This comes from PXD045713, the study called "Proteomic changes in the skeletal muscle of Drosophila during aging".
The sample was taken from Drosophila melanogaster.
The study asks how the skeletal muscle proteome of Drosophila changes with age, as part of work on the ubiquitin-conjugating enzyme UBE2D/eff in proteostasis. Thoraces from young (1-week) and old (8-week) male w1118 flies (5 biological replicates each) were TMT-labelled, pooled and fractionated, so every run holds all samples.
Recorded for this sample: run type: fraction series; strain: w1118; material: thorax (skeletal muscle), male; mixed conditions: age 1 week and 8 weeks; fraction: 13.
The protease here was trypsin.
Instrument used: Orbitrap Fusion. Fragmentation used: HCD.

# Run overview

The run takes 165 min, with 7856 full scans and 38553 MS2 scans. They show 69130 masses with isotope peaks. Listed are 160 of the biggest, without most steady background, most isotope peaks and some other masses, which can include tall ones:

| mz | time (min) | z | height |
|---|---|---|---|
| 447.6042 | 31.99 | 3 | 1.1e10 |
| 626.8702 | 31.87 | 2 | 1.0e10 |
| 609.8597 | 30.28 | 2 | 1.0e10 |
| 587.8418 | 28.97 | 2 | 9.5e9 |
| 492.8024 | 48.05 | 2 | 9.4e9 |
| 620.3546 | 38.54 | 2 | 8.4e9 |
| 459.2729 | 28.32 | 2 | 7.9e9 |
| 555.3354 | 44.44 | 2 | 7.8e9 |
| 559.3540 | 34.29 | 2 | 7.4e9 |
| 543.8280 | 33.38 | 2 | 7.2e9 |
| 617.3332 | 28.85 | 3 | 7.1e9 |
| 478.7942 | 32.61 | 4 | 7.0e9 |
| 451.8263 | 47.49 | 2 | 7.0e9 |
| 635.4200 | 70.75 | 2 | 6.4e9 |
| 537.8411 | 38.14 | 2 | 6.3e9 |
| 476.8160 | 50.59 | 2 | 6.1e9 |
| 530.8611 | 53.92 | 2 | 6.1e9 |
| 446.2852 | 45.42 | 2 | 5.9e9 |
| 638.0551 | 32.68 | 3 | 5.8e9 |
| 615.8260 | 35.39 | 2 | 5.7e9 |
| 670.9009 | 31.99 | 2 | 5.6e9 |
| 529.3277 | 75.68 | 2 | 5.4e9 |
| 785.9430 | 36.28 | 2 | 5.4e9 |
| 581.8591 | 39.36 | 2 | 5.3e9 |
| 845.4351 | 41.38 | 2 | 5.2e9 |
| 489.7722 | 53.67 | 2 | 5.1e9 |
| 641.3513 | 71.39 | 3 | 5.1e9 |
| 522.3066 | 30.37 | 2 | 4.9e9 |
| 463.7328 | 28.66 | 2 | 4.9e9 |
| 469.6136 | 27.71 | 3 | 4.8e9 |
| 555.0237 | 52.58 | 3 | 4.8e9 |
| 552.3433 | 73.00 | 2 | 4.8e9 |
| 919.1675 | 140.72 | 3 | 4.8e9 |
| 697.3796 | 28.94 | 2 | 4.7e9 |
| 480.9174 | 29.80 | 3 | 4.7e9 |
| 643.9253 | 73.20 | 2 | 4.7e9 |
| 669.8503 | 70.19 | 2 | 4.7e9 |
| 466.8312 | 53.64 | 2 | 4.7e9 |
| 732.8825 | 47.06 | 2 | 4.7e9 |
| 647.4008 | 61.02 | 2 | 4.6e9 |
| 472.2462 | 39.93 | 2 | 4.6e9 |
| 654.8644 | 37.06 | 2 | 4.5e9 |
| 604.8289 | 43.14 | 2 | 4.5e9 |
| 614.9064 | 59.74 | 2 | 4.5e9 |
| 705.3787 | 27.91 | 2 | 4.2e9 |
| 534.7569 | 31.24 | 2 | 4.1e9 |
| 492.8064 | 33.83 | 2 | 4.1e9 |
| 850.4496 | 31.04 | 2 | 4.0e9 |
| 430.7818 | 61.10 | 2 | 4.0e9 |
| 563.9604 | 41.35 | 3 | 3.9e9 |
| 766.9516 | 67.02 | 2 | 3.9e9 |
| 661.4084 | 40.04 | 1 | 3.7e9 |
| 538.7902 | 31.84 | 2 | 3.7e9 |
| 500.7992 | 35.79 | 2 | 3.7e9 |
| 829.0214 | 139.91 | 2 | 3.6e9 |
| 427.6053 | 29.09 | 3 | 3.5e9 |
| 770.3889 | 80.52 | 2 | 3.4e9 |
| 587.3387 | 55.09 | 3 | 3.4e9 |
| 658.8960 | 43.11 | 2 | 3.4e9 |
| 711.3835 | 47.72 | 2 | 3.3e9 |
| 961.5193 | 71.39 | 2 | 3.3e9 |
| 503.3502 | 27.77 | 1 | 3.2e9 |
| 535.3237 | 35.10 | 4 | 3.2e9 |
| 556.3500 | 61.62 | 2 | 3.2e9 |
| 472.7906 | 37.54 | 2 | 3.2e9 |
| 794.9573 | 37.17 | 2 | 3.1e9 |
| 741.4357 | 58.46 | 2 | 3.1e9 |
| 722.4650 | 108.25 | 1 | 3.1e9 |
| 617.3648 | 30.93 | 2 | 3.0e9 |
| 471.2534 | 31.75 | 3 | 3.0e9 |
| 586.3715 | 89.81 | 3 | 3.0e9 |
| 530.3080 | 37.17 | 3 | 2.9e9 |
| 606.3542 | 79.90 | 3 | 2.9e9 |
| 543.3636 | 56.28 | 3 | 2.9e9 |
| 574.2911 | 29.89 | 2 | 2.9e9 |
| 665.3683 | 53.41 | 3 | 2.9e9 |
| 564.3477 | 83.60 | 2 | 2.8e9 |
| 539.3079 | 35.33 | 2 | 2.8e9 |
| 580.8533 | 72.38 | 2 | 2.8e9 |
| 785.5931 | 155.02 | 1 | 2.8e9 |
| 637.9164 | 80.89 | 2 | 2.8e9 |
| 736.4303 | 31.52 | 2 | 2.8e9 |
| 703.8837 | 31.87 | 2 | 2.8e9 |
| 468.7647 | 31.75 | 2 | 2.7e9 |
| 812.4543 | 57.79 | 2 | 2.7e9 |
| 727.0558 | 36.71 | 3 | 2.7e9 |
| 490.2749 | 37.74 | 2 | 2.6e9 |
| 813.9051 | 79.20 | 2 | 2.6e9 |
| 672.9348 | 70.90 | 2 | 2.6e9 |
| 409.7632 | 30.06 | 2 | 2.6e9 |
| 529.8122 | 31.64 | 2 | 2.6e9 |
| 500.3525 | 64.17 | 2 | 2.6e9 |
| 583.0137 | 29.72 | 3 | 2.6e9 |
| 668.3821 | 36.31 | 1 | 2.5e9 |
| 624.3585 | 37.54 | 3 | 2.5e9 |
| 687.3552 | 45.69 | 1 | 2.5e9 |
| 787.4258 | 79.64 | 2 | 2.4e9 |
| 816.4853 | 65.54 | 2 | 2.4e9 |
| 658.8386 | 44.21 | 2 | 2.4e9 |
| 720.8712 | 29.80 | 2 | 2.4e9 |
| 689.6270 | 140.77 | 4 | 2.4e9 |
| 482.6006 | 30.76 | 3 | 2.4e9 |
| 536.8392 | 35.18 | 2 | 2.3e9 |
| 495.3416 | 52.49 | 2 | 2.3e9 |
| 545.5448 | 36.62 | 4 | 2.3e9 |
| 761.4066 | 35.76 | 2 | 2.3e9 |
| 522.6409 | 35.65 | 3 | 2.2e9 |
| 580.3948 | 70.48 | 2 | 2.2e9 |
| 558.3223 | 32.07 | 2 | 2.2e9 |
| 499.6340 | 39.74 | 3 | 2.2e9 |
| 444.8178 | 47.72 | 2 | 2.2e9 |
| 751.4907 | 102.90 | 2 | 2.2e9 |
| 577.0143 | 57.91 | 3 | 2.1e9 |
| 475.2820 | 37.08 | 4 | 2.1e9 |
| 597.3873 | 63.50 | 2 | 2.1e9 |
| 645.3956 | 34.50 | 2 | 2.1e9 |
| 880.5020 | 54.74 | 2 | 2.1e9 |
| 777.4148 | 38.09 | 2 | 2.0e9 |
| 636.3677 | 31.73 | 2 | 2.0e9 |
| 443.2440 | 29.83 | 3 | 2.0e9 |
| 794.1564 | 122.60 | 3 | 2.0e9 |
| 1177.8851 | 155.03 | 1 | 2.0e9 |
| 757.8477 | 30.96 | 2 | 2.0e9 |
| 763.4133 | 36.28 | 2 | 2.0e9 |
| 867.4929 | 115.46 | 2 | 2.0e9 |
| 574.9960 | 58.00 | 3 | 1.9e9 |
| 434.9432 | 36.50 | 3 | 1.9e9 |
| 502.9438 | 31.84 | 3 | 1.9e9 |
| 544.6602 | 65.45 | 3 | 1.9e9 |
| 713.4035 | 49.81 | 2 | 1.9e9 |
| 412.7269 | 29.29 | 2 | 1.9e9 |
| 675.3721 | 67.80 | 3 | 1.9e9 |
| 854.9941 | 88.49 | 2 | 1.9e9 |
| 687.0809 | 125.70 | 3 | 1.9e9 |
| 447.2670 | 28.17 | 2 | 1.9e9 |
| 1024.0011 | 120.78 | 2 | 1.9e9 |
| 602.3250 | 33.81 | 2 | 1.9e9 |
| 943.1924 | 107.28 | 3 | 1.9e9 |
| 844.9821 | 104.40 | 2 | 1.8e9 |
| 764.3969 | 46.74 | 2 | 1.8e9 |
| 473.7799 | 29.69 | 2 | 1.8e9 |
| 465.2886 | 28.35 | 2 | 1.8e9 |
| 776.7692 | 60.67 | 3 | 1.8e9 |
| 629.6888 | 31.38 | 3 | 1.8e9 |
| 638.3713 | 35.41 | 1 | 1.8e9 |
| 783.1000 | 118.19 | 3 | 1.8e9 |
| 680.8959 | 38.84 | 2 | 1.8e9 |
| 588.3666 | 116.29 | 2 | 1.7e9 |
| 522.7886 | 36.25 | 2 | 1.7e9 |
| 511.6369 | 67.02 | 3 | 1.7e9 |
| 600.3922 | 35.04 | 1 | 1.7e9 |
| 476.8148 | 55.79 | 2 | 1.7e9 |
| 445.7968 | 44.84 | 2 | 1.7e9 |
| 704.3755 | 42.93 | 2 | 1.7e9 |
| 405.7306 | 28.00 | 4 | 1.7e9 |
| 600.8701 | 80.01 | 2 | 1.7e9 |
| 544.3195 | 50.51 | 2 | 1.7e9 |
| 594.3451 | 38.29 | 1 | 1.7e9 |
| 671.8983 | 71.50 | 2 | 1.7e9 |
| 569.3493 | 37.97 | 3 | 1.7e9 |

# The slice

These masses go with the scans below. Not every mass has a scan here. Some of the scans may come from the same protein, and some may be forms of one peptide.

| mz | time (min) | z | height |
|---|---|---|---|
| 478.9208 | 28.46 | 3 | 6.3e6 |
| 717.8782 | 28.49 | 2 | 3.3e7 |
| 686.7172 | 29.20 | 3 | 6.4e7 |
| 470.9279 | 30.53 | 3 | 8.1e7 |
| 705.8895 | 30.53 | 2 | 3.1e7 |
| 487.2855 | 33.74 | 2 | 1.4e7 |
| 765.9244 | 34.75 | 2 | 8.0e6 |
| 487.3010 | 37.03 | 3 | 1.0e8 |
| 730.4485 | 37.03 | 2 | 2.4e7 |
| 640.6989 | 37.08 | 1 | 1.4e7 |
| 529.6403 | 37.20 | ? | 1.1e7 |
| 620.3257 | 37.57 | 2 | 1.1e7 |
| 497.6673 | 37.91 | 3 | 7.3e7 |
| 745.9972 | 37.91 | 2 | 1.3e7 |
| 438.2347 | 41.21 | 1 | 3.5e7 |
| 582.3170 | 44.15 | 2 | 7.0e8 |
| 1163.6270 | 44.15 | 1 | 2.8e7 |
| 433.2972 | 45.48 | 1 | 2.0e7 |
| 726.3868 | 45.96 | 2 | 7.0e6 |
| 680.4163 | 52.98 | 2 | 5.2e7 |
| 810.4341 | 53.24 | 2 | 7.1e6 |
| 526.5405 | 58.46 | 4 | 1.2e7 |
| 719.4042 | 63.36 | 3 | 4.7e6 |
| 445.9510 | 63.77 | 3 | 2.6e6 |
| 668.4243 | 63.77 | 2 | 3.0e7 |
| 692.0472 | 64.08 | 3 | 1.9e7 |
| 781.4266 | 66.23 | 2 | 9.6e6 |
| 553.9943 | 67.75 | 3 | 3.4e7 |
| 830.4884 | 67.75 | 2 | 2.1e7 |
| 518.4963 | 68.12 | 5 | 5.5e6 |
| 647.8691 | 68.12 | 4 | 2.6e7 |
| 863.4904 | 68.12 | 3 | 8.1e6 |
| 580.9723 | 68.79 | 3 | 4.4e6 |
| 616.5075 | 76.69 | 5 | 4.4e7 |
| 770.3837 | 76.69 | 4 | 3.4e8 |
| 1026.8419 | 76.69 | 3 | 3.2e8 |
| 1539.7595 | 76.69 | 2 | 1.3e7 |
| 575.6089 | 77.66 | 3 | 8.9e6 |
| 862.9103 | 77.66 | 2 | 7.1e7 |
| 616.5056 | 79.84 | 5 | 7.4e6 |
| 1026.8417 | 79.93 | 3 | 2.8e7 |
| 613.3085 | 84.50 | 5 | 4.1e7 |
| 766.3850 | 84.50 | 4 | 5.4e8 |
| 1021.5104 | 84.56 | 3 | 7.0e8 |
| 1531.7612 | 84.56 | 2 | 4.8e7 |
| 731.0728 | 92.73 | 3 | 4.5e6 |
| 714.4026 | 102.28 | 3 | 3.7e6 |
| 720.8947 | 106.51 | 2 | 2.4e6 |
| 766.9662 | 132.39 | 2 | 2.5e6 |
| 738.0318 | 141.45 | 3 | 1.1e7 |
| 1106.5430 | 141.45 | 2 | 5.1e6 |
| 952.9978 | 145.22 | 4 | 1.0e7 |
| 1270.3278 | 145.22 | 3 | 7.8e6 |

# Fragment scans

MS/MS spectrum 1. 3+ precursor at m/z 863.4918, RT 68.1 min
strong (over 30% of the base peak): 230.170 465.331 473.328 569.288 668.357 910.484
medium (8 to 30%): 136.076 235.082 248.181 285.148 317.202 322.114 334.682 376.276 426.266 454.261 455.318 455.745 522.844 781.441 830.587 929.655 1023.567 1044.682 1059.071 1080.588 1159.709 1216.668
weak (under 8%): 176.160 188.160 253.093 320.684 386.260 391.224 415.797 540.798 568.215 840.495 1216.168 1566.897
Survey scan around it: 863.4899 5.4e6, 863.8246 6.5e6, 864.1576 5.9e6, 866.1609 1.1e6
ID: [+229.1629]-SHDVIEIGYSVDDVK[+229.1629]PK[+229.1629] (0.99)
Assignments:
376.276: y1
473.328: y2
830.587: y3
415.797: y3^2
929.655: y4
465.331: y4^2
1044.682: y5
522.844: y5^2
1159.709: y6
317.202: b1
454.261: b2
569.288: b3
285.148: b3^2
668.357: b4
334.682: b4^2
781.441: b5
391.224: b5^2
910.484: b6
455.745: b6^2
1023.567: b7
1080.588: b8
540.798: b8^2
455.318: y2-H2O
426.266: a2
253.093: internal HD
136.076: immonium Y
230.170: whole tag

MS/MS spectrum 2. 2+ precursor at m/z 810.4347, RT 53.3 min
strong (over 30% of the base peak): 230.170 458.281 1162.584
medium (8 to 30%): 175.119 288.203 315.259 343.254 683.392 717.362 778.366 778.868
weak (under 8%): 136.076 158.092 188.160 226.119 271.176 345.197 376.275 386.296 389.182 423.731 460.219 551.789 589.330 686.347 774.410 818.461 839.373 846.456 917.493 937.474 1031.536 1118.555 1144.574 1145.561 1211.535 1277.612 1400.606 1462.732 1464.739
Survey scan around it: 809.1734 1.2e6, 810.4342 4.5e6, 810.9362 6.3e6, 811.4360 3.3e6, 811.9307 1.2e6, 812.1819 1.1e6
ID: [+229.1629]-LDPQYANATELR (0.99)
Assignments:
175.119: y1
288.203: y2
589.330: y5
774.410: y7
937.474: y8
1162.584: y10
1277.612: y11
343.254: b1
458.281: b2
683.392: b4
846.456: b5
917.493: b6
1031.536: b7
158.092: y1-NH3
271.176: y2-NH3
686.347: y6-NH3
1144.574: y10-H2O
1145.561: y10-NH3
315.259: a1
818.461: a5
226.119: internal PQ
389.182: internal PQY
460.219: internal PQYA
136.076: immonium Y
230.170: whole tag

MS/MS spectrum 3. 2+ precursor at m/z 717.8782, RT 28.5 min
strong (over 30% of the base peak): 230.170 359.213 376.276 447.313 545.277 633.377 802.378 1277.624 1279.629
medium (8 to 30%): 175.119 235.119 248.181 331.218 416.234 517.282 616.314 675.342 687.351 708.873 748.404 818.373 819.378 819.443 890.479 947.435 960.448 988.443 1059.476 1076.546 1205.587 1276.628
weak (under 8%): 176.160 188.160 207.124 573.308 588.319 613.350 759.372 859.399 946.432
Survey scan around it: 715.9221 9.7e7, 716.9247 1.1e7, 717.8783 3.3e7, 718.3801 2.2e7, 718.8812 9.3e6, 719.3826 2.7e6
ID: [+229.1629]-EGEAADGEAK[+229.1629] (0.99)
Assignments:
376.276: y1
447.313: y2
633.377: y4
748.404: y5
819.443: y6
890.479: y7
1076.546: y9
359.213: b1
416.234: b2
545.277: b3
616.314: b4
687.351: b5
802.378: b6
859.399: b7
988.443: b8
1059.476: b9
331.218: a1
517.282: a3
588.319: a4
960.448: a8
708.873: parent-H2O^2
230.170: whole tag

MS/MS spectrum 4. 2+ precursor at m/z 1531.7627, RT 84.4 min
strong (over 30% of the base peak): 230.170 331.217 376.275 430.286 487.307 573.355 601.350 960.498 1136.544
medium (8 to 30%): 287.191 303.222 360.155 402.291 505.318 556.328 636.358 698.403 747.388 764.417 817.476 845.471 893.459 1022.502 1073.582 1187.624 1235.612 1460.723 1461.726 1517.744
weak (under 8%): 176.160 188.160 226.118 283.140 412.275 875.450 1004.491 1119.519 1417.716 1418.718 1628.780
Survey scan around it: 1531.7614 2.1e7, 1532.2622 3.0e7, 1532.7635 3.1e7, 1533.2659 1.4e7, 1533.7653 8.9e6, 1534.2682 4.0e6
ID: [+229.1629]-TVGNPFDLNTEQGPQVNEEQMEK[+229.1629] (0.99)
Assignments:
376.275: y1
505.318: y2
636.358: y3
764.417: y4
893.459: y5
1022.502: y6
1136.544: y7
1235.612: y8
1460.723: y10
1517.744: y11
331.217: b1
430.286: b2
487.307: b3
601.350: b4
698.403: b5
845.471: b6
960.498: b7
1073.582: b8
1187.624: b9
1417.716: b11
747.388: y4-NH3
875.450: y5-H2O
1004.491: y6-H2O
1119.519: y7-NH3
1628.780: y12-NH3
412.275: b2-H2O
303.222: a1
402.291: a2
573.355: a4
817.476: a6
226.118: internal PQ
283.140: internal QGP
360.155: internal PFD
230.170: whole tag
1418.718: b11 isotope
1461.726: y10 isotope

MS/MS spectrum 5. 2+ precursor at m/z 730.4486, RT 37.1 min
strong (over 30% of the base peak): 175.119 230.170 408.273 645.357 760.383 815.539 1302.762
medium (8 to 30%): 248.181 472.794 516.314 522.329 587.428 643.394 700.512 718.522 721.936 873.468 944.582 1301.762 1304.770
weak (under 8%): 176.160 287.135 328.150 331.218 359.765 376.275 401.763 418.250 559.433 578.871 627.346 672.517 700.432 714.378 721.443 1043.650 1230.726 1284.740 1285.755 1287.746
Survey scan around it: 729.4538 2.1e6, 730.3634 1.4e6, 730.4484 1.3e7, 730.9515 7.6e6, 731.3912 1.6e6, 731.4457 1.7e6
ID: [+229.1629]-K[+229.1629]LDEVIER (0.99)
Assignments:
175.119: y1
516.314: y4
645.357: y5
760.383: y6
873.468: y7
587.428: b1
700.512: b2
815.539: b3
944.582: b4
472.794: b4^2
1043.650: b5
522.329: b5^2
578.871: b6^2
643.394: b7^2
287.135: y2-NH3
627.346: y5-H2O
559.433: a1
672.517: a2
721.443: parent-H2O^2
721.936: parent-NH3^2
230.170: whole tag

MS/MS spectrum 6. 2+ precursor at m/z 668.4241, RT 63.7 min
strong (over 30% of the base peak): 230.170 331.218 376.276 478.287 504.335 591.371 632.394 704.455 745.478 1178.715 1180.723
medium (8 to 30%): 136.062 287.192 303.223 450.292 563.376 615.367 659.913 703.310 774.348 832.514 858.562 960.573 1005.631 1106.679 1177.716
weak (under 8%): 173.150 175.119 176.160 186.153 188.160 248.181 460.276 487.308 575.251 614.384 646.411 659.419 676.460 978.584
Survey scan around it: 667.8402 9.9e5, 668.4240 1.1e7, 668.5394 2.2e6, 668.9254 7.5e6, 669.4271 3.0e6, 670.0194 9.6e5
ID: [+229.1629]-TFIIQQK[+229.1629] (0.99)
Assignments:
376.276: y1
504.335: y2
632.394: y3
745.478: y4
858.562: y5
1005.631: y6
331.218: b1
478.287: b2
591.371: b3
704.455: b4
832.514: b5
960.573: b6
487.308: y2-NH3
614.384: y3-H2O
615.367: y3-NH3
460.276: b2-H2O
303.223: a1
450.292: a2
563.376: a3
676.460: a4
659.419: parent-H2O^2
659.913: parent-NH3^2
230.170: whole tag

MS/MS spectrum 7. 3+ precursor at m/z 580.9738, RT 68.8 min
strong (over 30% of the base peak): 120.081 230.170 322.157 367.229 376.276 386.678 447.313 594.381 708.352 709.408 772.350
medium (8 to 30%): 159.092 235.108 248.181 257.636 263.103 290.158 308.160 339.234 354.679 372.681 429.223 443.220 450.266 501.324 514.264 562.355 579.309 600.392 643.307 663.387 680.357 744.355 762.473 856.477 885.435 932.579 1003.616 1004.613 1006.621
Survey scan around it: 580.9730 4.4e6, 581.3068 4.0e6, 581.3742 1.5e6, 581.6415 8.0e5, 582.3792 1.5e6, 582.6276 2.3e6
ID: [+229.1629]-HM[+15.9949]EEIFDFAK[+229.1629] (0.99)
Assignments:
376.276: y1
447.313: y2
594.381: y3
709.408: y4
856.477: y5
367.229: b1
514.264: b2
257.636: b2^2
643.307: b3
322.157: b3^2
772.350: b4
386.678: b4^2
885.435: b5
443.220: b5^2
450.266: b2-CH4SO
579.309: b3-CH4SO
708.352: b4-CH4SO
339.234: a1
744.355: a4
235.108: internal FD-CO
263.103: internal FD
120.081: immonium F
230.170: whole tag

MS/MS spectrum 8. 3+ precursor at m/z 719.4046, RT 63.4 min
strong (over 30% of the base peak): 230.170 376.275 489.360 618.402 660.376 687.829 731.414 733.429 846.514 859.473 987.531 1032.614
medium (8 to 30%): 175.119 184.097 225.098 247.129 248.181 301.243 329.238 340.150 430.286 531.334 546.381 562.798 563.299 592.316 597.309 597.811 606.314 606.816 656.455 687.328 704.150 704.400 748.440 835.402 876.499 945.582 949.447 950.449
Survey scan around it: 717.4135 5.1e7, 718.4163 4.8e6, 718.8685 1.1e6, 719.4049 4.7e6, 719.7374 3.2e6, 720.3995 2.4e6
ID: [+229.1629]-VTTEAQQHSVLDELK[+229.1629] (0.99)
Assignments:
376.275: y1
489.360: y2
618.402: y3
733.429: y4
846.514: y5
945.582: y6
1032.614: y7
329.238: b1
430.286: b2
531.334: b3
660.376: b4
731.414: b5
859.473: b6
987.531: b7
562.798: b8^2
606.314: b9^2
704.400: y10-H2O^2
597.309: b9-H2O^2
301.243: a1
225.098: internal HS
230.170: whole tag
563.299: b8^2 isotope
597.811: b9-H2O^2 isotope
606.816: b9^2 isotope

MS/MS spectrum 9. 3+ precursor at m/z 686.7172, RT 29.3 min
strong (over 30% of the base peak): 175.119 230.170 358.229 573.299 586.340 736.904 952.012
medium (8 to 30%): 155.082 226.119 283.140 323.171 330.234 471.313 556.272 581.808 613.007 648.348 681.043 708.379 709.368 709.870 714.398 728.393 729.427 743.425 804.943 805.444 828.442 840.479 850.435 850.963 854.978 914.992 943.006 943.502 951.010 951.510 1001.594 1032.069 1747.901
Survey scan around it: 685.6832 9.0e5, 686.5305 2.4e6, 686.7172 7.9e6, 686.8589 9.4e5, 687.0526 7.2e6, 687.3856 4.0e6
ID: [+229.1629]-QLDQNTQAK[+229.1629]PTAER (0.99)
Assignments:
175.119: y1
573.299: y5
1001.594: y7
736.904: y11^2
850.963: y13^2
358.229: b1
471.313: b2
586.340: b3
714.398: b4
828.442: b5
743.425: b9^2
556.272: y5-NH3
728.393: y11-NH3^2
330.234: a1
681.043: parent-NH3^3
230.170: whole tag

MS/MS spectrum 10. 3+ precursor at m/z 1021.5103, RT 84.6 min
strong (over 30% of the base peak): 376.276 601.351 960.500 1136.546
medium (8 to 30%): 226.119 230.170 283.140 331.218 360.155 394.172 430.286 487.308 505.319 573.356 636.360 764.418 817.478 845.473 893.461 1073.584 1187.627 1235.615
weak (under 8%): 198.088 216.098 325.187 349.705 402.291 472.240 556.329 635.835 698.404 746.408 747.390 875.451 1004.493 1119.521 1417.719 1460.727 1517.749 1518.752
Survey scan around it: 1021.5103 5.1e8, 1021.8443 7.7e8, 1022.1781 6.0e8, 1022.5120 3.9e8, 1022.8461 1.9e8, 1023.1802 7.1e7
Same neutral mass as scan 4, at another charge and at about the same time. Shared peaks include that scan's y2, y3, y4, y5, y7, y8, y10 and y11.
ID: [+229.1629]-TVGNPFDLNTEQGPQVNEEQMEK[+229.1629] (0.99)
Assignments:
376.276: y1
505.319: y2
636.360: y3
764.418: y4
893.461: y5
1136.546: y7
1235.615: y8
1460.727: y10
1517.749: y11
331.218: b1
430.286: b2
487.308: b3
601.351: b4
698.404: b5
845.473: b6
960.500: b7
1073.584: b8
1187.627: b9
1417.719: b11
746.408: y4-H2O
747.390: y4-NH3
875.451: y5-H2O
1004.493: y6-H2O
1119.521: y7-NH3
402.291: a2
573.356: a4
817.478: a6
198.088: internal NT-H2O
216.098: internal NT
226.119: internal PQ
283.140: internal QGP
325.187: internal PQV
360.155: internal PFD
230.170: whole tag
1518.752: y11 isotope

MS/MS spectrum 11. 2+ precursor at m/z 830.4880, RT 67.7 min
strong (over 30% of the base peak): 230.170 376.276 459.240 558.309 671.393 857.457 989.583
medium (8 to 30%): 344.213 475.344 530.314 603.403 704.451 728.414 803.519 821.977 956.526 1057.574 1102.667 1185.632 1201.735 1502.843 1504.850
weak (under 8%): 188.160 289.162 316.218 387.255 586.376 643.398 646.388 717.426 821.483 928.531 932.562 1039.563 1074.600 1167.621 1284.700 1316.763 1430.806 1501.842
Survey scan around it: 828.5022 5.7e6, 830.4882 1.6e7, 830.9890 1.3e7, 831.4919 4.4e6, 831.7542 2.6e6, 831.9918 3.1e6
ID: [+229.1629]-NDVIGEVTQVK[+229.1629] (0.99)
Assignments:
376.276: y1
475.344: y2
603.403: y3
704.451: y4
803.519: y5
932.562: y6
989.583: y7
1102.667: y8
1201.735: y9
1316.763: y10
344.213: b1
459.240: b2
558.309: b3
671.393: b4
728.414: b5
857.457: b6
956.526: b7
1057.574: b8
1185.632: b9
1284.700: b10
586.376: y3-NH3
1039.563: b8-H2O
1167.621: b9-H2O
316.218: a1
530.314: a3
643.398: a4
928.531: a7
821.483: parent-H2O^2
821.977: parent-NH3^2
230.170: whole tag

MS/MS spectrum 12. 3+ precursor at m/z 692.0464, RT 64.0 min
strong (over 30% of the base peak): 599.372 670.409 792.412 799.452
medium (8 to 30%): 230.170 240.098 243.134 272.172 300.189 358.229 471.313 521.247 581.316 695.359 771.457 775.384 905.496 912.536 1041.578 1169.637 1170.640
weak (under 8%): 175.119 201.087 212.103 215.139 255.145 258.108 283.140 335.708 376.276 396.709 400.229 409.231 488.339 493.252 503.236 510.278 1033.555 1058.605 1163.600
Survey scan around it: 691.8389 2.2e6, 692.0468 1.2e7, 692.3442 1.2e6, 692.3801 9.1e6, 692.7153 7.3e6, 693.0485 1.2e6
ID: [+229.1629]-QLQAELEQLPNATHPR (0.99)
Assignments:
175.119: y1
272.172: y2
409.231: y3
510.278: y4
581.316: y5
695.359: y6
792.412: y7
396.709: y7^2
905.496: y8
1033.555: y9
358.229: b1
471.313: b2
599.372: b3
670.409: b4
799.452: b5
912.536: b6
1041.578: b7
1169.637: b8
255.145: y2-NH3
493.252: y4-NH3
775.384: y7-NH3
771.457: a5
201.087: internal AE
212.103: internal PN
215.139: internal EL-CO
240.098: internal EQ-H2O
243.134: internal EL
258.108: internal EQ
283.140: internal PNA
521.247: internal PNATH
230.170: whole tag
1170.640: b8 isotope

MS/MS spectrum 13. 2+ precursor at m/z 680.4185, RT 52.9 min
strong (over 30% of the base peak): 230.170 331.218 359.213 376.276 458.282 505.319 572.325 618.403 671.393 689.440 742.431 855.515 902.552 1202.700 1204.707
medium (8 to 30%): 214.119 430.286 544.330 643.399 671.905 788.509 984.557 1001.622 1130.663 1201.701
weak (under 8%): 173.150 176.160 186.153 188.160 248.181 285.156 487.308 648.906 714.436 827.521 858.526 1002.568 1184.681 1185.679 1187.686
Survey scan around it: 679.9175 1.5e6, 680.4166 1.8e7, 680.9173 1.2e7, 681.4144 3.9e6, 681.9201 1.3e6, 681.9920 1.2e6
ID: [+229.1629]-EVNVAIEK[+229.1629] (0.99)
Assignments:
376.276: y1
505.319: y2
618.403: y3
689.440: y4
788.509: y5
902.552: y6
1001.622: y7
359.213: b1
458.282: b2
572.325: b3
671.393: b4
742.431: b5
855.515: b6
984.557: b7
487.308: y2-H2O
331.218: a1
430.286: a2
544.330: a3
643.399: a4
714.436: a5
827.521: a6
671.905: parent-NH3^2
214.119: internal VN
285.156: internal NVA
230.170: whole tag

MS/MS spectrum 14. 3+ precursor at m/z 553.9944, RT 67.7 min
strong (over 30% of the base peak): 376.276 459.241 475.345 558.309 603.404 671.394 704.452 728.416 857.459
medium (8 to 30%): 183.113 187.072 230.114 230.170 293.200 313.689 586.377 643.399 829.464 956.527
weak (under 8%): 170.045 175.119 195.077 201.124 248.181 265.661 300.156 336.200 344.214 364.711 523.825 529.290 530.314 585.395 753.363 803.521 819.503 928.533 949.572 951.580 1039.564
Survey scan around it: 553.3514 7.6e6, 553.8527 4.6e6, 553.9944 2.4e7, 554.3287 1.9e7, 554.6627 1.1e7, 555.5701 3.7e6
The same neutral mass as scan 11, at another charge and at about the same time. Shared peaks include that scan's b5, b6, b7, y1, y2, y3, y4 and y5.
ID: [+229.1629]-NDVIGEVTQVK[+229.1629] (0.99)
Assignments:
376.276: y1
475.345: y2
603.404: y3
704.452: y4
803.521: y5
344.214: b1
459.241: b2
558.309: b3
671.394: b4
728.416: b5
857.459: b6
956.527: b7
585.395: y3-H2O
586.377: y3-NH3
1039.564: b8-H2O
530.314: a3
643.399: a4
829.464: a6
928.533: a7
183.113: internal VT-H2O
187.072: internal GE
201.124: internal VT
230.114: internal TQ
300.156: internal IGE
230.170: whole tag

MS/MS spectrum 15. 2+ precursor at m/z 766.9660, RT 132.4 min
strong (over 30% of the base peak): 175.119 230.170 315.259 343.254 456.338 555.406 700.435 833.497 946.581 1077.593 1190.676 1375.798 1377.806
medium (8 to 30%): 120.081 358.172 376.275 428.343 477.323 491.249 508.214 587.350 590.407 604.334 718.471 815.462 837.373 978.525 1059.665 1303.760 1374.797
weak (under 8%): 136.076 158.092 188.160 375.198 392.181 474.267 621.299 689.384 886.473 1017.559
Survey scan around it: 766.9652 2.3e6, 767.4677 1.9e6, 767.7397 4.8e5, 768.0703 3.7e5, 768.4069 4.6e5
ID: [+229.1629]-LLVYDILVAER (0.99)
Assignments:
175.119: y1
375.198: y3
474.267: y4
587.350: y5
700.435: y6
815.462: y7
978.525: y8
1077.593: y9
1190.676: y10
343.254: b1
456.338: b2
555.406: b3
718.471: b4
833.497: b5
946.581: b6
1059.665: b7
158.092: y1-NH3
358.172: y3-NH3
315.259: a1
428.343: a2
392.181: internal YDI
491.249: internal LVYD
136.076: immonium Y
230.170: whole tag

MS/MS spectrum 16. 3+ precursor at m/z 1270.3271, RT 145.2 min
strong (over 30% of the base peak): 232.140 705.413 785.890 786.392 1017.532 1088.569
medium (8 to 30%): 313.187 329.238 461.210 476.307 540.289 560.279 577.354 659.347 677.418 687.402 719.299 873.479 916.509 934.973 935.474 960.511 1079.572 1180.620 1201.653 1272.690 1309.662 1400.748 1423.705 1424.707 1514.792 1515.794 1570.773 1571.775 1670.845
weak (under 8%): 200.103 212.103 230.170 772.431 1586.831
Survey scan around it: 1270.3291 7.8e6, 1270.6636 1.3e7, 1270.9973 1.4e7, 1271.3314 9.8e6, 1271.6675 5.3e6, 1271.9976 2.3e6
ID: [+229.1629]-VFTQPNYTENFVQAILEANGAALAGSTLVVGGDGR (0.99)
Assignments:
232.140: y2
461.210: y5
560.279: y6
659.347: y7
772.431: y8
873.479: y9
960.511: y10
1017.532: y11
1088.569: y12
1201.653: y13
1272.690: y14
1400.748: y16
1514.792: y17
329.238: b1
476.307: b2
577.354: b3
705.413: b4
916.509: b6
1079.572: b7
1180.620: b8
1309.662: b9
1423.705: b10
1570.773: b11
687.402: b4-H2O
677.418: a4
200.103: internal QA
212.103: internal PN
313.187: internal QAI
719.299: internal PNYTEN
230.170: whole tag
1424.707: b10 isotope
1515.794: y17 isotope
1571.775: b11 isotope

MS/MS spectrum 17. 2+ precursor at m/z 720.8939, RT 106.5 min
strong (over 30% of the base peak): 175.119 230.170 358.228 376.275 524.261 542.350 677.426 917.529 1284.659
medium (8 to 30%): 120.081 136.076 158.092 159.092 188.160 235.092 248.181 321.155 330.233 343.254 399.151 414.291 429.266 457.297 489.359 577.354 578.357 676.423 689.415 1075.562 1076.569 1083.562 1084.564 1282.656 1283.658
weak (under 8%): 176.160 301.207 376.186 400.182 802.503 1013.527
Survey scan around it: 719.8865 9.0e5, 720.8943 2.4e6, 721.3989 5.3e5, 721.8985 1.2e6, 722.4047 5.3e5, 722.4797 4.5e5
ID: [+229.1629]-QALFLDWYR (0.99)
Assignments:
175.119: y1
524.261: y3
1083.562: y8
358.228: b1
429.266: b2
542.350: b3
689.415: b4
802.503: b5
917.529: b6
158.092: y1-NH3
321.155: y2-NH3
330.233: a1
376.186: internal FLD
120.081: immonium F
136.076: immonium Y
159.092: immonium W
230.170: whole tag
1084.564: y8 isotope

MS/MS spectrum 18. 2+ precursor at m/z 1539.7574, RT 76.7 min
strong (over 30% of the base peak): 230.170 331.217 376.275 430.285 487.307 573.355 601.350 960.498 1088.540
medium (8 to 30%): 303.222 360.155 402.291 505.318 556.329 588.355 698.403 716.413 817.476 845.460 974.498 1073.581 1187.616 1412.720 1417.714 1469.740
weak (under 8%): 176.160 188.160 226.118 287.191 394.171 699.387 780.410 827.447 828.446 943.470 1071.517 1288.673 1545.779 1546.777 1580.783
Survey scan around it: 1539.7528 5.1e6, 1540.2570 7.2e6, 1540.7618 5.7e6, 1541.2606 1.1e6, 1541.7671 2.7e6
Compared with scan 4, this peptide measures about 15.99 Da heavier. Shared peaks include scan 4's b4, b5, b7, b8, b9, b11, y1 and y2. Moved by the same mass: that scan's y4 to 780.410.
ID: [+229.1629]-TVGNPFDLNTEQGPQVNEEQM[+15.9949]EK[+229.1629] (0.99)
Assignments:
376.275: y1
505.318: y2
780.410: y4
331.217: b1
430.285: b2
487.307: b3
601.350: b4
698.403: b5
960.498: b7
1073.581: b8
1187.616: b9
1288.673: b10
1417.714: b11
1545.779: b12
588.355: y3-CH4SO
716.413: y4-CH4SO
845.460: y5-CH4SO
974.498: y6-CH4SO
1088.540: y7-CH4SO
1412.720: y10-CH4SO
1469.740: y11-CH4SO
828.446: b6-NH3
943.470: b7-NH3
303.222: a1
402.291: a2
573.355: a4
226.118: internal PQ
360.155: internal PFD
230.170: whole tag
1546.777: b12 isotope

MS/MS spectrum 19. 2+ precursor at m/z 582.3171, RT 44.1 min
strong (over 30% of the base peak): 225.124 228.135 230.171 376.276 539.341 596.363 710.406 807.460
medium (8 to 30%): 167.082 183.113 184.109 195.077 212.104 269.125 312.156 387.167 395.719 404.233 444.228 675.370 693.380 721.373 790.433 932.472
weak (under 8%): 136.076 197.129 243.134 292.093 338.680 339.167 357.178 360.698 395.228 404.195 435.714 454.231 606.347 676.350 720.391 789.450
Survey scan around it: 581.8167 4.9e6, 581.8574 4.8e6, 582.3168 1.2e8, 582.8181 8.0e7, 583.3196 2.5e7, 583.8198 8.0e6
ID: [+42.0106]-SLNPNGYK[+229.1629] (0.99)
Assignments:
376.276: y1
539.341: y2
596.363: y3
710.406: y4
807.460: y5
404.233: y5^2
243.134: b2
357.178: b3
454.231: b4
693.380: y4-NH3
790.433: y5-NH3
395.719: y5-NH3^2
225.124: b2-H2O
339.167: b3-H2O
184.109: internal NP-CO
212.104: internal NP
228.135: internal LN
269.125: internal PNG
136.076: immonium Y
230.171: whole tag

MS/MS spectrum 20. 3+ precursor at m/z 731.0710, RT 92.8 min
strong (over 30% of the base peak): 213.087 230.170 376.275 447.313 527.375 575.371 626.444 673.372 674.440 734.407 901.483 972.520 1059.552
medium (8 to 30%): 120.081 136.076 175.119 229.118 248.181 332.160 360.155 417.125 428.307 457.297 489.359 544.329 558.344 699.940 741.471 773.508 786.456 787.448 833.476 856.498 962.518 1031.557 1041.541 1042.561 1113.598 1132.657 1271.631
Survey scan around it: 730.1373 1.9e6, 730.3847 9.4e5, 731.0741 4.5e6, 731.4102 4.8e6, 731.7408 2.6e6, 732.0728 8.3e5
ID: [+229.1629]-GGISELDASPDFVVQAK[+229.1629] (0.99)
Assignments:
376.275: y1
447.313: y2
575.371: y3
674.440: y4
773.508: y5
1132.657: y8
457.297: b3
544.329: b4
673.372: b5
786.456: b6
901.483: b7
972.520: b8
1059.552: b9
1271.631: b11
558.344: y3-NH3
1041.541: b9-H2O
1031.557: a9
213.087: internal PD
229.118: internal LD
360.155: internal PDF
120.081: immonium F
230.170: whole tag

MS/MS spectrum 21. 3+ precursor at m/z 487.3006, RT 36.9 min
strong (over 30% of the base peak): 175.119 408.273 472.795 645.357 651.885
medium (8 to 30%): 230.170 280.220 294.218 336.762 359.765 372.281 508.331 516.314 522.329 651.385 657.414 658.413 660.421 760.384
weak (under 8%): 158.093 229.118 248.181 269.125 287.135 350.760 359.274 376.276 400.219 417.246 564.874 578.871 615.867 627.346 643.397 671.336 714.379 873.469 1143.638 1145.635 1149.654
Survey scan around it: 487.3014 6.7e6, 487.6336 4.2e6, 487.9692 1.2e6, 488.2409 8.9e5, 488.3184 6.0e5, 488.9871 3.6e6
Same neutral mass as scan 5, at another charge and at about the same time. The peaks in common include that scan's b5^2, b6^2, b7^2, y1, y4, y5, y6 and y7.
ID: [+229.1629]-K[+229.1629]LDEVIER (0.99)
Assignments:
175.119: y1
417.246: y3
516.314: y4
645.357: y5
760.384: y6
873.469: y7
294.218: b1^2
350.760: b2^2
408.273: b3^2
472.795: b4^2
522.329: b5^2
578.871: b6^2
643.397: b7^2
158.093: y1-NH3
287.135: y2-NH3
400.219: y3-NH3
627.346: y5-H2O
229.118: internal LD
230.170: whole tag

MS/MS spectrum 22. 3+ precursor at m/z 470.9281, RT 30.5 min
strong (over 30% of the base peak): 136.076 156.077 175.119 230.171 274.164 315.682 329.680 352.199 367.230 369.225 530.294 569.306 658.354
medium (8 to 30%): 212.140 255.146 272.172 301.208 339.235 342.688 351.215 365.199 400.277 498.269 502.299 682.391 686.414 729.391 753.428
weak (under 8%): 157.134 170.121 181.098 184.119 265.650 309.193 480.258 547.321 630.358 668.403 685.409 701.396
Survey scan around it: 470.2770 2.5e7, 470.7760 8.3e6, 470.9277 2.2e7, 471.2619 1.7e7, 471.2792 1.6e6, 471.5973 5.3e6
ID: [+229.1629]-HYQAIAEPPR (0.99)
Assignments:
175.119: y1
272.172: y2
369.225: y3
498.269: y4
569.306: y5
682.391: y6
753.428: y7
367.230: b1
184.119: b1^2
530.294: b2
265.650: b2^2
658.354: b3
329.680: b3^2
729.391: b4
365.199: b4^2
255.146: y2-NH3
351.215: y3-H2O
352.199: y3-NH3
480.258: y4-H2O
339.235: a1
502.299: a2
630.358: a3
701.396: a4
136.076: immonium Y
230.171: whole tag

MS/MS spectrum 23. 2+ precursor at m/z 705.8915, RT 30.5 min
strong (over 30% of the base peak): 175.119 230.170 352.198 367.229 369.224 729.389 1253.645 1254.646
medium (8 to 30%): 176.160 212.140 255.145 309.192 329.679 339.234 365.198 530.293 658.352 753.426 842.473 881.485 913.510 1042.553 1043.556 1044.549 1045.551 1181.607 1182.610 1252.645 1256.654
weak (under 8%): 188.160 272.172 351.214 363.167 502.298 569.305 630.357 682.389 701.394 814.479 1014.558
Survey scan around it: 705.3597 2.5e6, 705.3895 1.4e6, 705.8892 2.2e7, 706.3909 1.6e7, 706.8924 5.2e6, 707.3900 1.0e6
Same neutral mass as scan 22, in a different charge state and at about the same time. Recurring here: scan 22's b3, b4, y1, y2, y3, y5, y6 and y7.
ID: [+229.1629]-HYQAIAEPPR (0.99)
Assignments:
175.119: y1
272.172: y2
369.224: y3
569.305: y5
682.389: y6
753.426: y7
881.485: y8
1044.549: y9
367.229: b1
530.293: b2
658.352: b3
729.389: b4
842.473: b5
913.510: b6
1042.553: b7
255.145: y2-NH3
351.214: y3-H2O
352.198: y3-NH3
339.234: a1
502.298: a2
630.357: a3
701.394: a4
814.479: a5
1014.558: a7
363.167: internal YQA
230.170: whole tag
1043.556: b7 isotope
1045.551: y9 isotope

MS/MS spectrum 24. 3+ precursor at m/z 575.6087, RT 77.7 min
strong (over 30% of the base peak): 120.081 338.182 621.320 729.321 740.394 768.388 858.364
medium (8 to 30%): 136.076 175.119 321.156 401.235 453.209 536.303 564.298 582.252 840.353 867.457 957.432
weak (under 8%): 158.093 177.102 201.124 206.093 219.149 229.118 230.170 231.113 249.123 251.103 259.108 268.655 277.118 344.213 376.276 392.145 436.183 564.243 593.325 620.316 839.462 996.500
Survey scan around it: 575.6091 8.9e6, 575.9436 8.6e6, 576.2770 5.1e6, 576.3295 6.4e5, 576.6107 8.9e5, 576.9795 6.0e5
ID: [+229.1629]-NGYGFVEFEDYR (0.99)
Assignments:
175.119: y1
338.182: y2
453.209: y3
582.252: y4
729.321: y5
858.364: y6
957.432: y7
344.213: b1
401.235: b2
564.298: b3
621.320: b4
768.388: b5
867.457: b6
996.500: b7
158.093: y1-NH3
321.156: y2-NH3
436.183: y3-NH3
564.243: y4-H2O
840.353: y6-H2O
536.303: a3
593.325: a4
740.394: a5
839.462: a6
201.124: internal VE-CO
229.118: internal VE
249.123: internal EF-CO
259.108: internal EF-H2O
277.118: internal EF
392.145: internal FED
120.081: immonium F
136.076: immonium Y
230.170: whole tag

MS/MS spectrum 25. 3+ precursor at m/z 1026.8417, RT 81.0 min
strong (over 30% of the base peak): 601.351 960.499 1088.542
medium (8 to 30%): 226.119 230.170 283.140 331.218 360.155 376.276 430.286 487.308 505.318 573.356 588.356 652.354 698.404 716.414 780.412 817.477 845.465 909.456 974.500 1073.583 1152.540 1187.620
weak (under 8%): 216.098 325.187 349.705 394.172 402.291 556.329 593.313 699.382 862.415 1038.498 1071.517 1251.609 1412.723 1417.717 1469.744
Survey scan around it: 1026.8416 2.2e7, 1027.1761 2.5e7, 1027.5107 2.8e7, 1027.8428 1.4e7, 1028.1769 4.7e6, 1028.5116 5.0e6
The same neutral mass as scan 18, in a different charge state, but 4 min later. Recurring here: that scan's b5, b7, b8, b9, b11, y1, y2 and y4.
ID: [+229.1629]-TVGNPFDLNTEQGPQVNEEQM[+15.9949]EK[+229.1629] (0.99)
Assignments:
376.276: y1
505.318: y2
652.354: y3
780.412: y4
909.456: y5
1038.498: y6
1152.540: y7
1251.609: y8
331.218: b1
430.286: b2
487.308: b3
601.351: b4
698.404: b5
845.465: b6
960.499: b7
1073.583: b8
1187.620: b9
1417.717: b11
588.356: y3-CH4SO
716.414: y4-CH4SO
974.500: y6-CH4SO
1088.542: y7-CH4SO
1412.723: y10-CH4SO
1469.744: y11-CH4SO
402.291: a2
573.356: a4
817.477: a6
216.098: internal NT
226.119: internal PQ
283.140: internal QGP
325.187: internal PQV
360.155: internal PFD
230.170: whole tag

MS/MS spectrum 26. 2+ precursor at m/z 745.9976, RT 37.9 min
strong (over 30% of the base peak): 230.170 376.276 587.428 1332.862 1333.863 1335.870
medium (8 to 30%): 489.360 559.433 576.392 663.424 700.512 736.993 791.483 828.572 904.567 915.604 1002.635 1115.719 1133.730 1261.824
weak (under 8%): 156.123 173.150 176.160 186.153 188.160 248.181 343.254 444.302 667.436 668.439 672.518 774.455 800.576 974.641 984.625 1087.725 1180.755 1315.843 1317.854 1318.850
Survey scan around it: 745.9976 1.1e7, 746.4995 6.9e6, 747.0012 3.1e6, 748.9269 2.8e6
ID: [+229.1629]-K[+229.1629]LQSSLK[+229.1629] (0.99)
Assignments:
376.276: y1
489.360: y2
576.392: y3
663.424: y4
791.483: y5
904.567: y6
587.428: b1
700.512: b2
828.572: b3
915.604: b4
1002.635: b5
1115.719: b6
774.455: y5-NH3
984.625: b5-H2O
559.433: a1
672.518: a2
800.576: a3
974.641: a5
1087.725: a6
736.993: parent-H2O^2
230.170: whole tag

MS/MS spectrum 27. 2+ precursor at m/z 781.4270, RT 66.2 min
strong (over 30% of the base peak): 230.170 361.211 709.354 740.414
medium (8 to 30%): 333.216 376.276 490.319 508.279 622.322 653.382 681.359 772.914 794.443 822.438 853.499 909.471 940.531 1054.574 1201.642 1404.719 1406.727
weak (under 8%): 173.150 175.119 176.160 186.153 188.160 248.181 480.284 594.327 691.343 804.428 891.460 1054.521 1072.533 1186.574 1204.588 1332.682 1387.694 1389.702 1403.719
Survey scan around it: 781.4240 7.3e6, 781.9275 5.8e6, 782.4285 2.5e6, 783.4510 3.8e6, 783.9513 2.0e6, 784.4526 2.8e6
ID: [+229.1629]-MFNSISYNK[+229.1629] (0.99)
Assignments:
376.276: y1
490.319: y2
653.382: y3
740.414: y4
853.499: y5
940.531: y6
1054.574: y7
1201.642: y8
361.211: b1
508.279: b2
622.322: b3
709.354: b4
822.438: b5
909.471: b6
1072.533: b7
1186.574: b8
691.343: b4-H2O
804.428: b5-H2O
891.460: b6-H2O
1054.521: b7-H2O
333.216: a1
480.284: a2
594.327: a3
681.359: a4
794.443: a5
772.914: parent-NH3^2
230.170: whole tag

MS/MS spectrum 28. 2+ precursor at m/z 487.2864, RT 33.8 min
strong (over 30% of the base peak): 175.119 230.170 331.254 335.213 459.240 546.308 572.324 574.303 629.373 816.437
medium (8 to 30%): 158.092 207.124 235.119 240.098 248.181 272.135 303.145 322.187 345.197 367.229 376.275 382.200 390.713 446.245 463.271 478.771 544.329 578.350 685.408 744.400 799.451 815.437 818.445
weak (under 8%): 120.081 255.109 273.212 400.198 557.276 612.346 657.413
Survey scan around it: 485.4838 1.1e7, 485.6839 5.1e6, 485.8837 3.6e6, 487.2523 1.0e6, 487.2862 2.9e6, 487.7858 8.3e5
ID: [+229.1629]-GGDLLNR (0.70)
Assignments:
175.119: y1
459.240: b3
572.324: b4
685.408: b5
799.451: b6
158.092: y1-NH3
272.135: y2-NH3
612.346: y5-H2O
544.329: a4
657.413: a5
478.771: parent-NH3^2
230.170: whole tag

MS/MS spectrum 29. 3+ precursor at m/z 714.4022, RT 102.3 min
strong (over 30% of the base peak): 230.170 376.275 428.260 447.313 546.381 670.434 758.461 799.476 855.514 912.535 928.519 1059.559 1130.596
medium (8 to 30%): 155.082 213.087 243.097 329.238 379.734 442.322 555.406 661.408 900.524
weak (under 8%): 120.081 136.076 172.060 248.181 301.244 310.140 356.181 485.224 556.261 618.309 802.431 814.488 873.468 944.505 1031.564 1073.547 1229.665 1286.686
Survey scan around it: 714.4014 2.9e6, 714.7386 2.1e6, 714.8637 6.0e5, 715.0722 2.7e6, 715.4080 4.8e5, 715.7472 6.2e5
ID: [+229.1629]-VILDEEMAVGPPDVAK[+229.1629] (0.99)
Assignments:
376.275: y1
447.313: y2
546.381: y3
661.408: y4
758.461: y5
379.734: y5^2
855.514: y6
428.260: y6^2
912.535: y7
329.238: b1
442.322: b2
555.406: b3
670.434: b4
799.476: b5
928.519: b6
1059.559: b7
1130.596: b8
1229.665: b9
1286.686: b10
301.244: a1
900.524: a6
1031.564: a7
155.082: internal GP
213.087: internal PD
310.140: internal PPD
230.170: whole tag

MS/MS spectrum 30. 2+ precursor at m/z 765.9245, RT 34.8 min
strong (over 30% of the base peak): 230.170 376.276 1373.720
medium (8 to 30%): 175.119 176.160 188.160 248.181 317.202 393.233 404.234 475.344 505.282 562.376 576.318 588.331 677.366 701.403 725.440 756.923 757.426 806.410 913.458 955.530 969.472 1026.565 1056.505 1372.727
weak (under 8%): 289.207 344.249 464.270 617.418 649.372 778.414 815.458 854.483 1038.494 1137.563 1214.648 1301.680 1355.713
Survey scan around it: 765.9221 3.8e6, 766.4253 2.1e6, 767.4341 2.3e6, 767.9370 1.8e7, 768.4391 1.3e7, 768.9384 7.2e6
ID: [+229.1629]-SSTATEYSVK[+229.1629] (0.99)
Assignments:
376.276: y1
475.344: y2
562.376: y3
725.440: y4
854.483: y5
955.530: y6
1026.565: y7
1214.648: y9
317.202: b1
404.234: b2
505.282: b3
576.318: b4
677.366: b5
806.410: b6
969.472: b7
1056.505: b8
1038.494: b8-H2O
1137.563: b9-H2O
289.207: a1
649.372: a5
778.414: a6
756.923: parent-H2O^2
230.170: whole tag
757.426: parent-H2O^2 isotope

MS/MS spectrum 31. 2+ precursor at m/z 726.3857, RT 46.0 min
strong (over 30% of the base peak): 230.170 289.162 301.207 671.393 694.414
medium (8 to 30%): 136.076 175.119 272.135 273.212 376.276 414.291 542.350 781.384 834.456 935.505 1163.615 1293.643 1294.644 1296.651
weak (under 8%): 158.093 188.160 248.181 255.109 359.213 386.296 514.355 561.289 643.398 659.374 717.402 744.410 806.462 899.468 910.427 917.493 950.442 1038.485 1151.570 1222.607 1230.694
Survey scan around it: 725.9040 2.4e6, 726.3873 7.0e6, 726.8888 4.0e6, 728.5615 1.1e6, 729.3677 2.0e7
ID: [+229.1629]-ALQEYTLDNR (0.99)
Assignments:
175.119: y1
289.162: y2
781.384: y6
910.427: y7
1038.485: y8
1151.570: y9
301.207: b1
414.291: b2
542.350: b3
671.393: b4
834.456: b5
935.505: b6
1163.615: b8
158.093: y1-NH3
272.135: y2-NH3
917.493: b6-H2O
273.212: a1
386.296: a2
514.355: a3
643.398: a4
806.462: a5
136.076: immonium Y
230.170: whole tag

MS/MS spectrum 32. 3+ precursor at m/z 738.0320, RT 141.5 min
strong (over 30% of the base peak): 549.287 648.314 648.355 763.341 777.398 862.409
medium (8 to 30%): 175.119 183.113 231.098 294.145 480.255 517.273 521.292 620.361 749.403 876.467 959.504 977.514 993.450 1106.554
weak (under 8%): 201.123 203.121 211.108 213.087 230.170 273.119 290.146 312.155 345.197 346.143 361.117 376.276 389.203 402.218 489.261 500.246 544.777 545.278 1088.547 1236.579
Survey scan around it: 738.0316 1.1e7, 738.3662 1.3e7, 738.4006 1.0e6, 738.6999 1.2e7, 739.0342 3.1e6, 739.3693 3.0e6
ID: [+229.1629]-DGFVEVTELMVDMNLDR (0.99)
Assignments:
175.119: y1
290.146: y2
517.273: y4
648.314: y5
763.341: y6
862.409: y7
993.450: y8
345.197: b1
402.218: b2
549.287: b3
648.355: b4
777.398: b5
876.467: b6
977.514: b7
1106.554: b8
273.119: y2-NH3
500.246: y4-NH3
959.504: b7-H2O
1088.547: b8-H2O
521.292: a3
620.361: a4
749.403: a5
183.113: internal VT-H2O
201.123: internal VT
213.087: internal TE-H2O
231.098: internal TE
346.143: internal MVD
361.117: internal DMN
230.170: whole tag

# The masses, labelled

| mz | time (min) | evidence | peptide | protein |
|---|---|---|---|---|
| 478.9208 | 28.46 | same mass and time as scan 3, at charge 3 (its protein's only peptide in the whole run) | [+229.1629]-EGEAADGEAK[+229.1629] | Pep (rests on one peptide) |
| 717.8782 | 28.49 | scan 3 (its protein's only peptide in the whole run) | [+229.1629]-EGEAADGEAK[+229.1629] | Pep (rests on one peptide) |
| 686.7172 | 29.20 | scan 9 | [+229.1629]-QLDQNTQAK[+229.1629]PTAER | uncNacbeta |
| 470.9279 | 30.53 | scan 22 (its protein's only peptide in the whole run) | [+229.1629]-HYQAIAEPPR | Rpn5 (rests on one peptide) |
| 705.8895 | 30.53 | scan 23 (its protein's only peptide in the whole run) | [+229.1629]-HYQAIAEPPR | Rpn5 (rests on one peptide) |
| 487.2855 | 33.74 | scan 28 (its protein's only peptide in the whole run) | [+229.1629]-GGDLLNR (uncertain) | lok, if the peptide is right (rests on one peptide) |
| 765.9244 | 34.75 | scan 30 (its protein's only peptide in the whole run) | [+229.1629]-SSTATEYSVK[+229.1629] | dnc (rests on one peptide) |
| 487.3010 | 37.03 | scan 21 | [+229.1629]-K[+229.1629]LDEVIER | aldehyde dehydrogenase (NAD(+)) (Q4QPQ0) |
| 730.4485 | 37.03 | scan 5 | [+229.1629]-K[+229.1629]LDEVIER | aldehyde dehydrogenase (NAD(+)) (Q4QPQ0) |
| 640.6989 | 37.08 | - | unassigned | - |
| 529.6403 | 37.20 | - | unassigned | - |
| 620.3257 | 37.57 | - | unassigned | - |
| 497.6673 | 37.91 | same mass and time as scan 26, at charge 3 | [+229.1629]-K[+229.1629]LQSSLK[+229.1629] | uncNacbeta |
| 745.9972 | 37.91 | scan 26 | [+229.1629]-K[+229.1629]LQSSLK[+229.1629] | uncNacbeta |
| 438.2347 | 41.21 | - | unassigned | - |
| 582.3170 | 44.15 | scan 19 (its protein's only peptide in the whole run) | [+42.0106]-SLNPNGYK[+229.1629] | Gad1 (rests on one peptide) |
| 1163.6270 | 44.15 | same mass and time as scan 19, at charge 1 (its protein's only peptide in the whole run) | [+42.0106]-SLNPNGYK[+229.1629] | Gad1 (rests on one peptide) |
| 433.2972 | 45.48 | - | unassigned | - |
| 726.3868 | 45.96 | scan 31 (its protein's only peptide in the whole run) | [+229.1629]-ALQEYTLDNR | Tbcd (rests on one peptide) |
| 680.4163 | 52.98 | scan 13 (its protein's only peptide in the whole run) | [+229.1629]-EVNVAIEK[+229.1629] | blobby (rests on one peptide) |
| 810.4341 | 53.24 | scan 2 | [+229.1629]-LDPQYANATELR | Cdep |
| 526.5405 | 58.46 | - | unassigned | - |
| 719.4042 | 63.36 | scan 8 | [+229.1629]-VTTEAQQHSVLDELK[+229.1629] | Midasin (A8DYB0) |
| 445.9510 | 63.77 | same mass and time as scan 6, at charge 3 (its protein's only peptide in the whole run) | [+229.1629]-TFIIQQK[+229.1629] | Alpha-mannosidase (Q29QV3) (rests on one peptide) |
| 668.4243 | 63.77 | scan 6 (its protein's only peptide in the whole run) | [+229.1629]-TFIIQQK[+229.1629] | Alpha-mannosidase (Q29QV3) (rests on one peptide) |
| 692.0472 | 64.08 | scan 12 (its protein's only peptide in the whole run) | [+229.1629]-QLQAELEQLPNATHPR | SerRS-m (rests on one peptide) |
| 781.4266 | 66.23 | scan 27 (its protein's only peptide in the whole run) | [+229.1629]-MFNSISYNK[+229.1629] | Aminopeptidase (Q8IN25) (rests on one peptide) |
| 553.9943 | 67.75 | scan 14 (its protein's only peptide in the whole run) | [+229.1629]-NDVIGEVTQVK[+229.1629] | BVRA (rests on one peptide) |
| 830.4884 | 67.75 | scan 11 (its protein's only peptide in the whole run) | [+229.1629]-NDVIGEVTQVK[+229.1629] | BVRA (rests on one peptide) |
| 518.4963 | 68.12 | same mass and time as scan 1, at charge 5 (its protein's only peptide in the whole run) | [+229.1629]-SHDVIEIGYSVDDVK[+229.1629]PK[+229.1629] | CNPYb (rests on one peptide) |
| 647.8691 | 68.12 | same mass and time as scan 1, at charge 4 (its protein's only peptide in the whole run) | [+229.1629]-SHDVIEIGYSVDDVK[+229.1629]PK[+229.1629] | CNPYb (rests on one peptide) |
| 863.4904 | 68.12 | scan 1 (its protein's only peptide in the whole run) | [+229.1629]-SHDVIEIGYSVDDVK[+229.1629]PK[+229.1629] | CNPYb (rests on one peptide) |
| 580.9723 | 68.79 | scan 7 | [+229.1629]-HM[+15.9949]EEIFDFAK[+229.1629] | Pgm1 |
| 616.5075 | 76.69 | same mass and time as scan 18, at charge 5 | [+229.1629]-TVGNPFDLNTEQGPQVNEEQM[+15.9949]EK[+229.1629] | aldehyde dehydrogenase (NAD(+)) (Q4QPQ0) |
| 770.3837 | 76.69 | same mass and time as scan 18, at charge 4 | [+229.1629]-TVGNPFDLNTEQGPQVNEEQM[+15.9949]EK[+229.1629] | aldehyde dehydrogenase (NAD(+)) (Q4QPQ0) |
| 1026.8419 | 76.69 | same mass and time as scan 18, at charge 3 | [+229.1629]-TVGNPFDLNTEQGPQVNEEQM[+15.9949]EK[+229.1629] | aldehyde dehydrogenase (NAD(+)) (Q4QPQ0) |
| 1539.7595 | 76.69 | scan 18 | [+229.1629]-TVGNPFDLNTEQGPQVNEEQM[+15.9949]EK[+229.1629] | aldehyde dehydrogenase (NAD(+)) (Q4QPQ0) |
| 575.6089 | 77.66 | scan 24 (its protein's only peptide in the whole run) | [+229.1629]-NGYGFVEFEDYR | B52 (rests on one peptide) |
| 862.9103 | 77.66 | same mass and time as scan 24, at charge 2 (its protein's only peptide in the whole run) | [+229.1629]-NGYGFVEFEDYR | B52 (rests on one peptide) |
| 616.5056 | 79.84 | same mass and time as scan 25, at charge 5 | [+229.1629]-TVGNPFDLNTEQGPQVNEEQM[+15.9949]EK[+229.1629] | aldehyde dehydrogenase (NAD(+)) (Q4QPQ0) |
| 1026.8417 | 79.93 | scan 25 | [+229.1629]-TVGNPFDLNTEQGPQVNEEQM[+15.9949]EK[+229.1629] | aldehyde dehydrogenase (NAD(+)) (Q4QPQ0) |
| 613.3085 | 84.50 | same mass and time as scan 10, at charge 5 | [+229.1629]-TVGNPFDLNTEQGPQVNEEQMEK[+229.1629] | aldehyde dehydrogenase (NAD(+)) (Q4QPQ0) |
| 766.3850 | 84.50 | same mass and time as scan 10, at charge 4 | [+229.1629]-TVGNPFDLNTEQGPQVNEEQMEK[+229.1629] | aldehyde dehydrogenase (NAD(+)) (Q4QPQ0) |
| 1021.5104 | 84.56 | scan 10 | [+229.1629]-TVGNPFDLNTEQGPQVNEEQMEK[+229.1629] | aldehyde dehydrogenase (NAD(+)) (Q4QPQ0) |
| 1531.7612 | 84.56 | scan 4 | [+229.1629]-TVGNPFDLNTEQGPQVNEEQMEK[+229.1629] | aldehyde dehydrogenase (NAD(+)) (Q4QPQ0) |
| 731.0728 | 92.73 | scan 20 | [+229.1629]-GGISELDASPDFVVQAK[+229.1629] | Midasin (A8DYB0) |
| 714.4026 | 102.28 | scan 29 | [+229.1629]-VILDEEMAVGPPDVAK[+229.1629] | Cdep |
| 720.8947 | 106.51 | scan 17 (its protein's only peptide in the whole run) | [+229.1629]-QALFLDWYR | Tango9 (rests on one peptide) |
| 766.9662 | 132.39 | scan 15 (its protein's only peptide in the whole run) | [+229.1629]-LLVYDILVAER | LP12049p (Q9VVM2) (rests on one peptide) |
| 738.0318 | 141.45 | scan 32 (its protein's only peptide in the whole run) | [+229.1629]-DGFVEVTELMVDMNLDR | GCS2beta (rests on one peptide) |
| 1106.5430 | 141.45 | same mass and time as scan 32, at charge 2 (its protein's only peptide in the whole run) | [+229.1629]-DGFVEVTELMVDMNLDR | GCS2beta (rests on one peptide) |
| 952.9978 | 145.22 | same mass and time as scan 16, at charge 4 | [+229.1629]-VFTQPNYTENFVQAILEANGAALAGSTLVVGGDGR | Pgm1 |
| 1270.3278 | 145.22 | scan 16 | [+229.1629]-VFTQPNYTENFVQAILEANGAALAGSTLVVGGDGR | Pgm1 |

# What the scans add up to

- Scans 2 and 29: 2 peptides of Moesin/ezrin/radixin homolog 1 (Cdep, A8JQT5). These scans cover residues 1903-1914 and 3255-3270 of its 4273 residues.
- Scans 4, 5, 10, 18, 21 and 25: 2 peptides of aldehyde dehydrogenase (NAD(+)) (Q4QPQ0). These scans cover residues 392-414 and 475-482 of its 563 residues.
- Scans 7 and 16: 2 peptides of Phosphoglucomutase 1 (Pgm1, Q9VUY9). These scans cover residues 29-63 and 195-204 of its 560 residues.
- Scans 8 and 20: 2 peptides of Midasin (Dmel\CG13185, A8DYB0). These scans cover residues 1559-1575 and 2267-2281 of its 5526 residues.
- Scans 9 and 26: 2 peptides of Transcription factor BTF3 (uncNacbeta, Q9VPR2). These scans cover residues 38-44 and 334-347 of its 795 residues.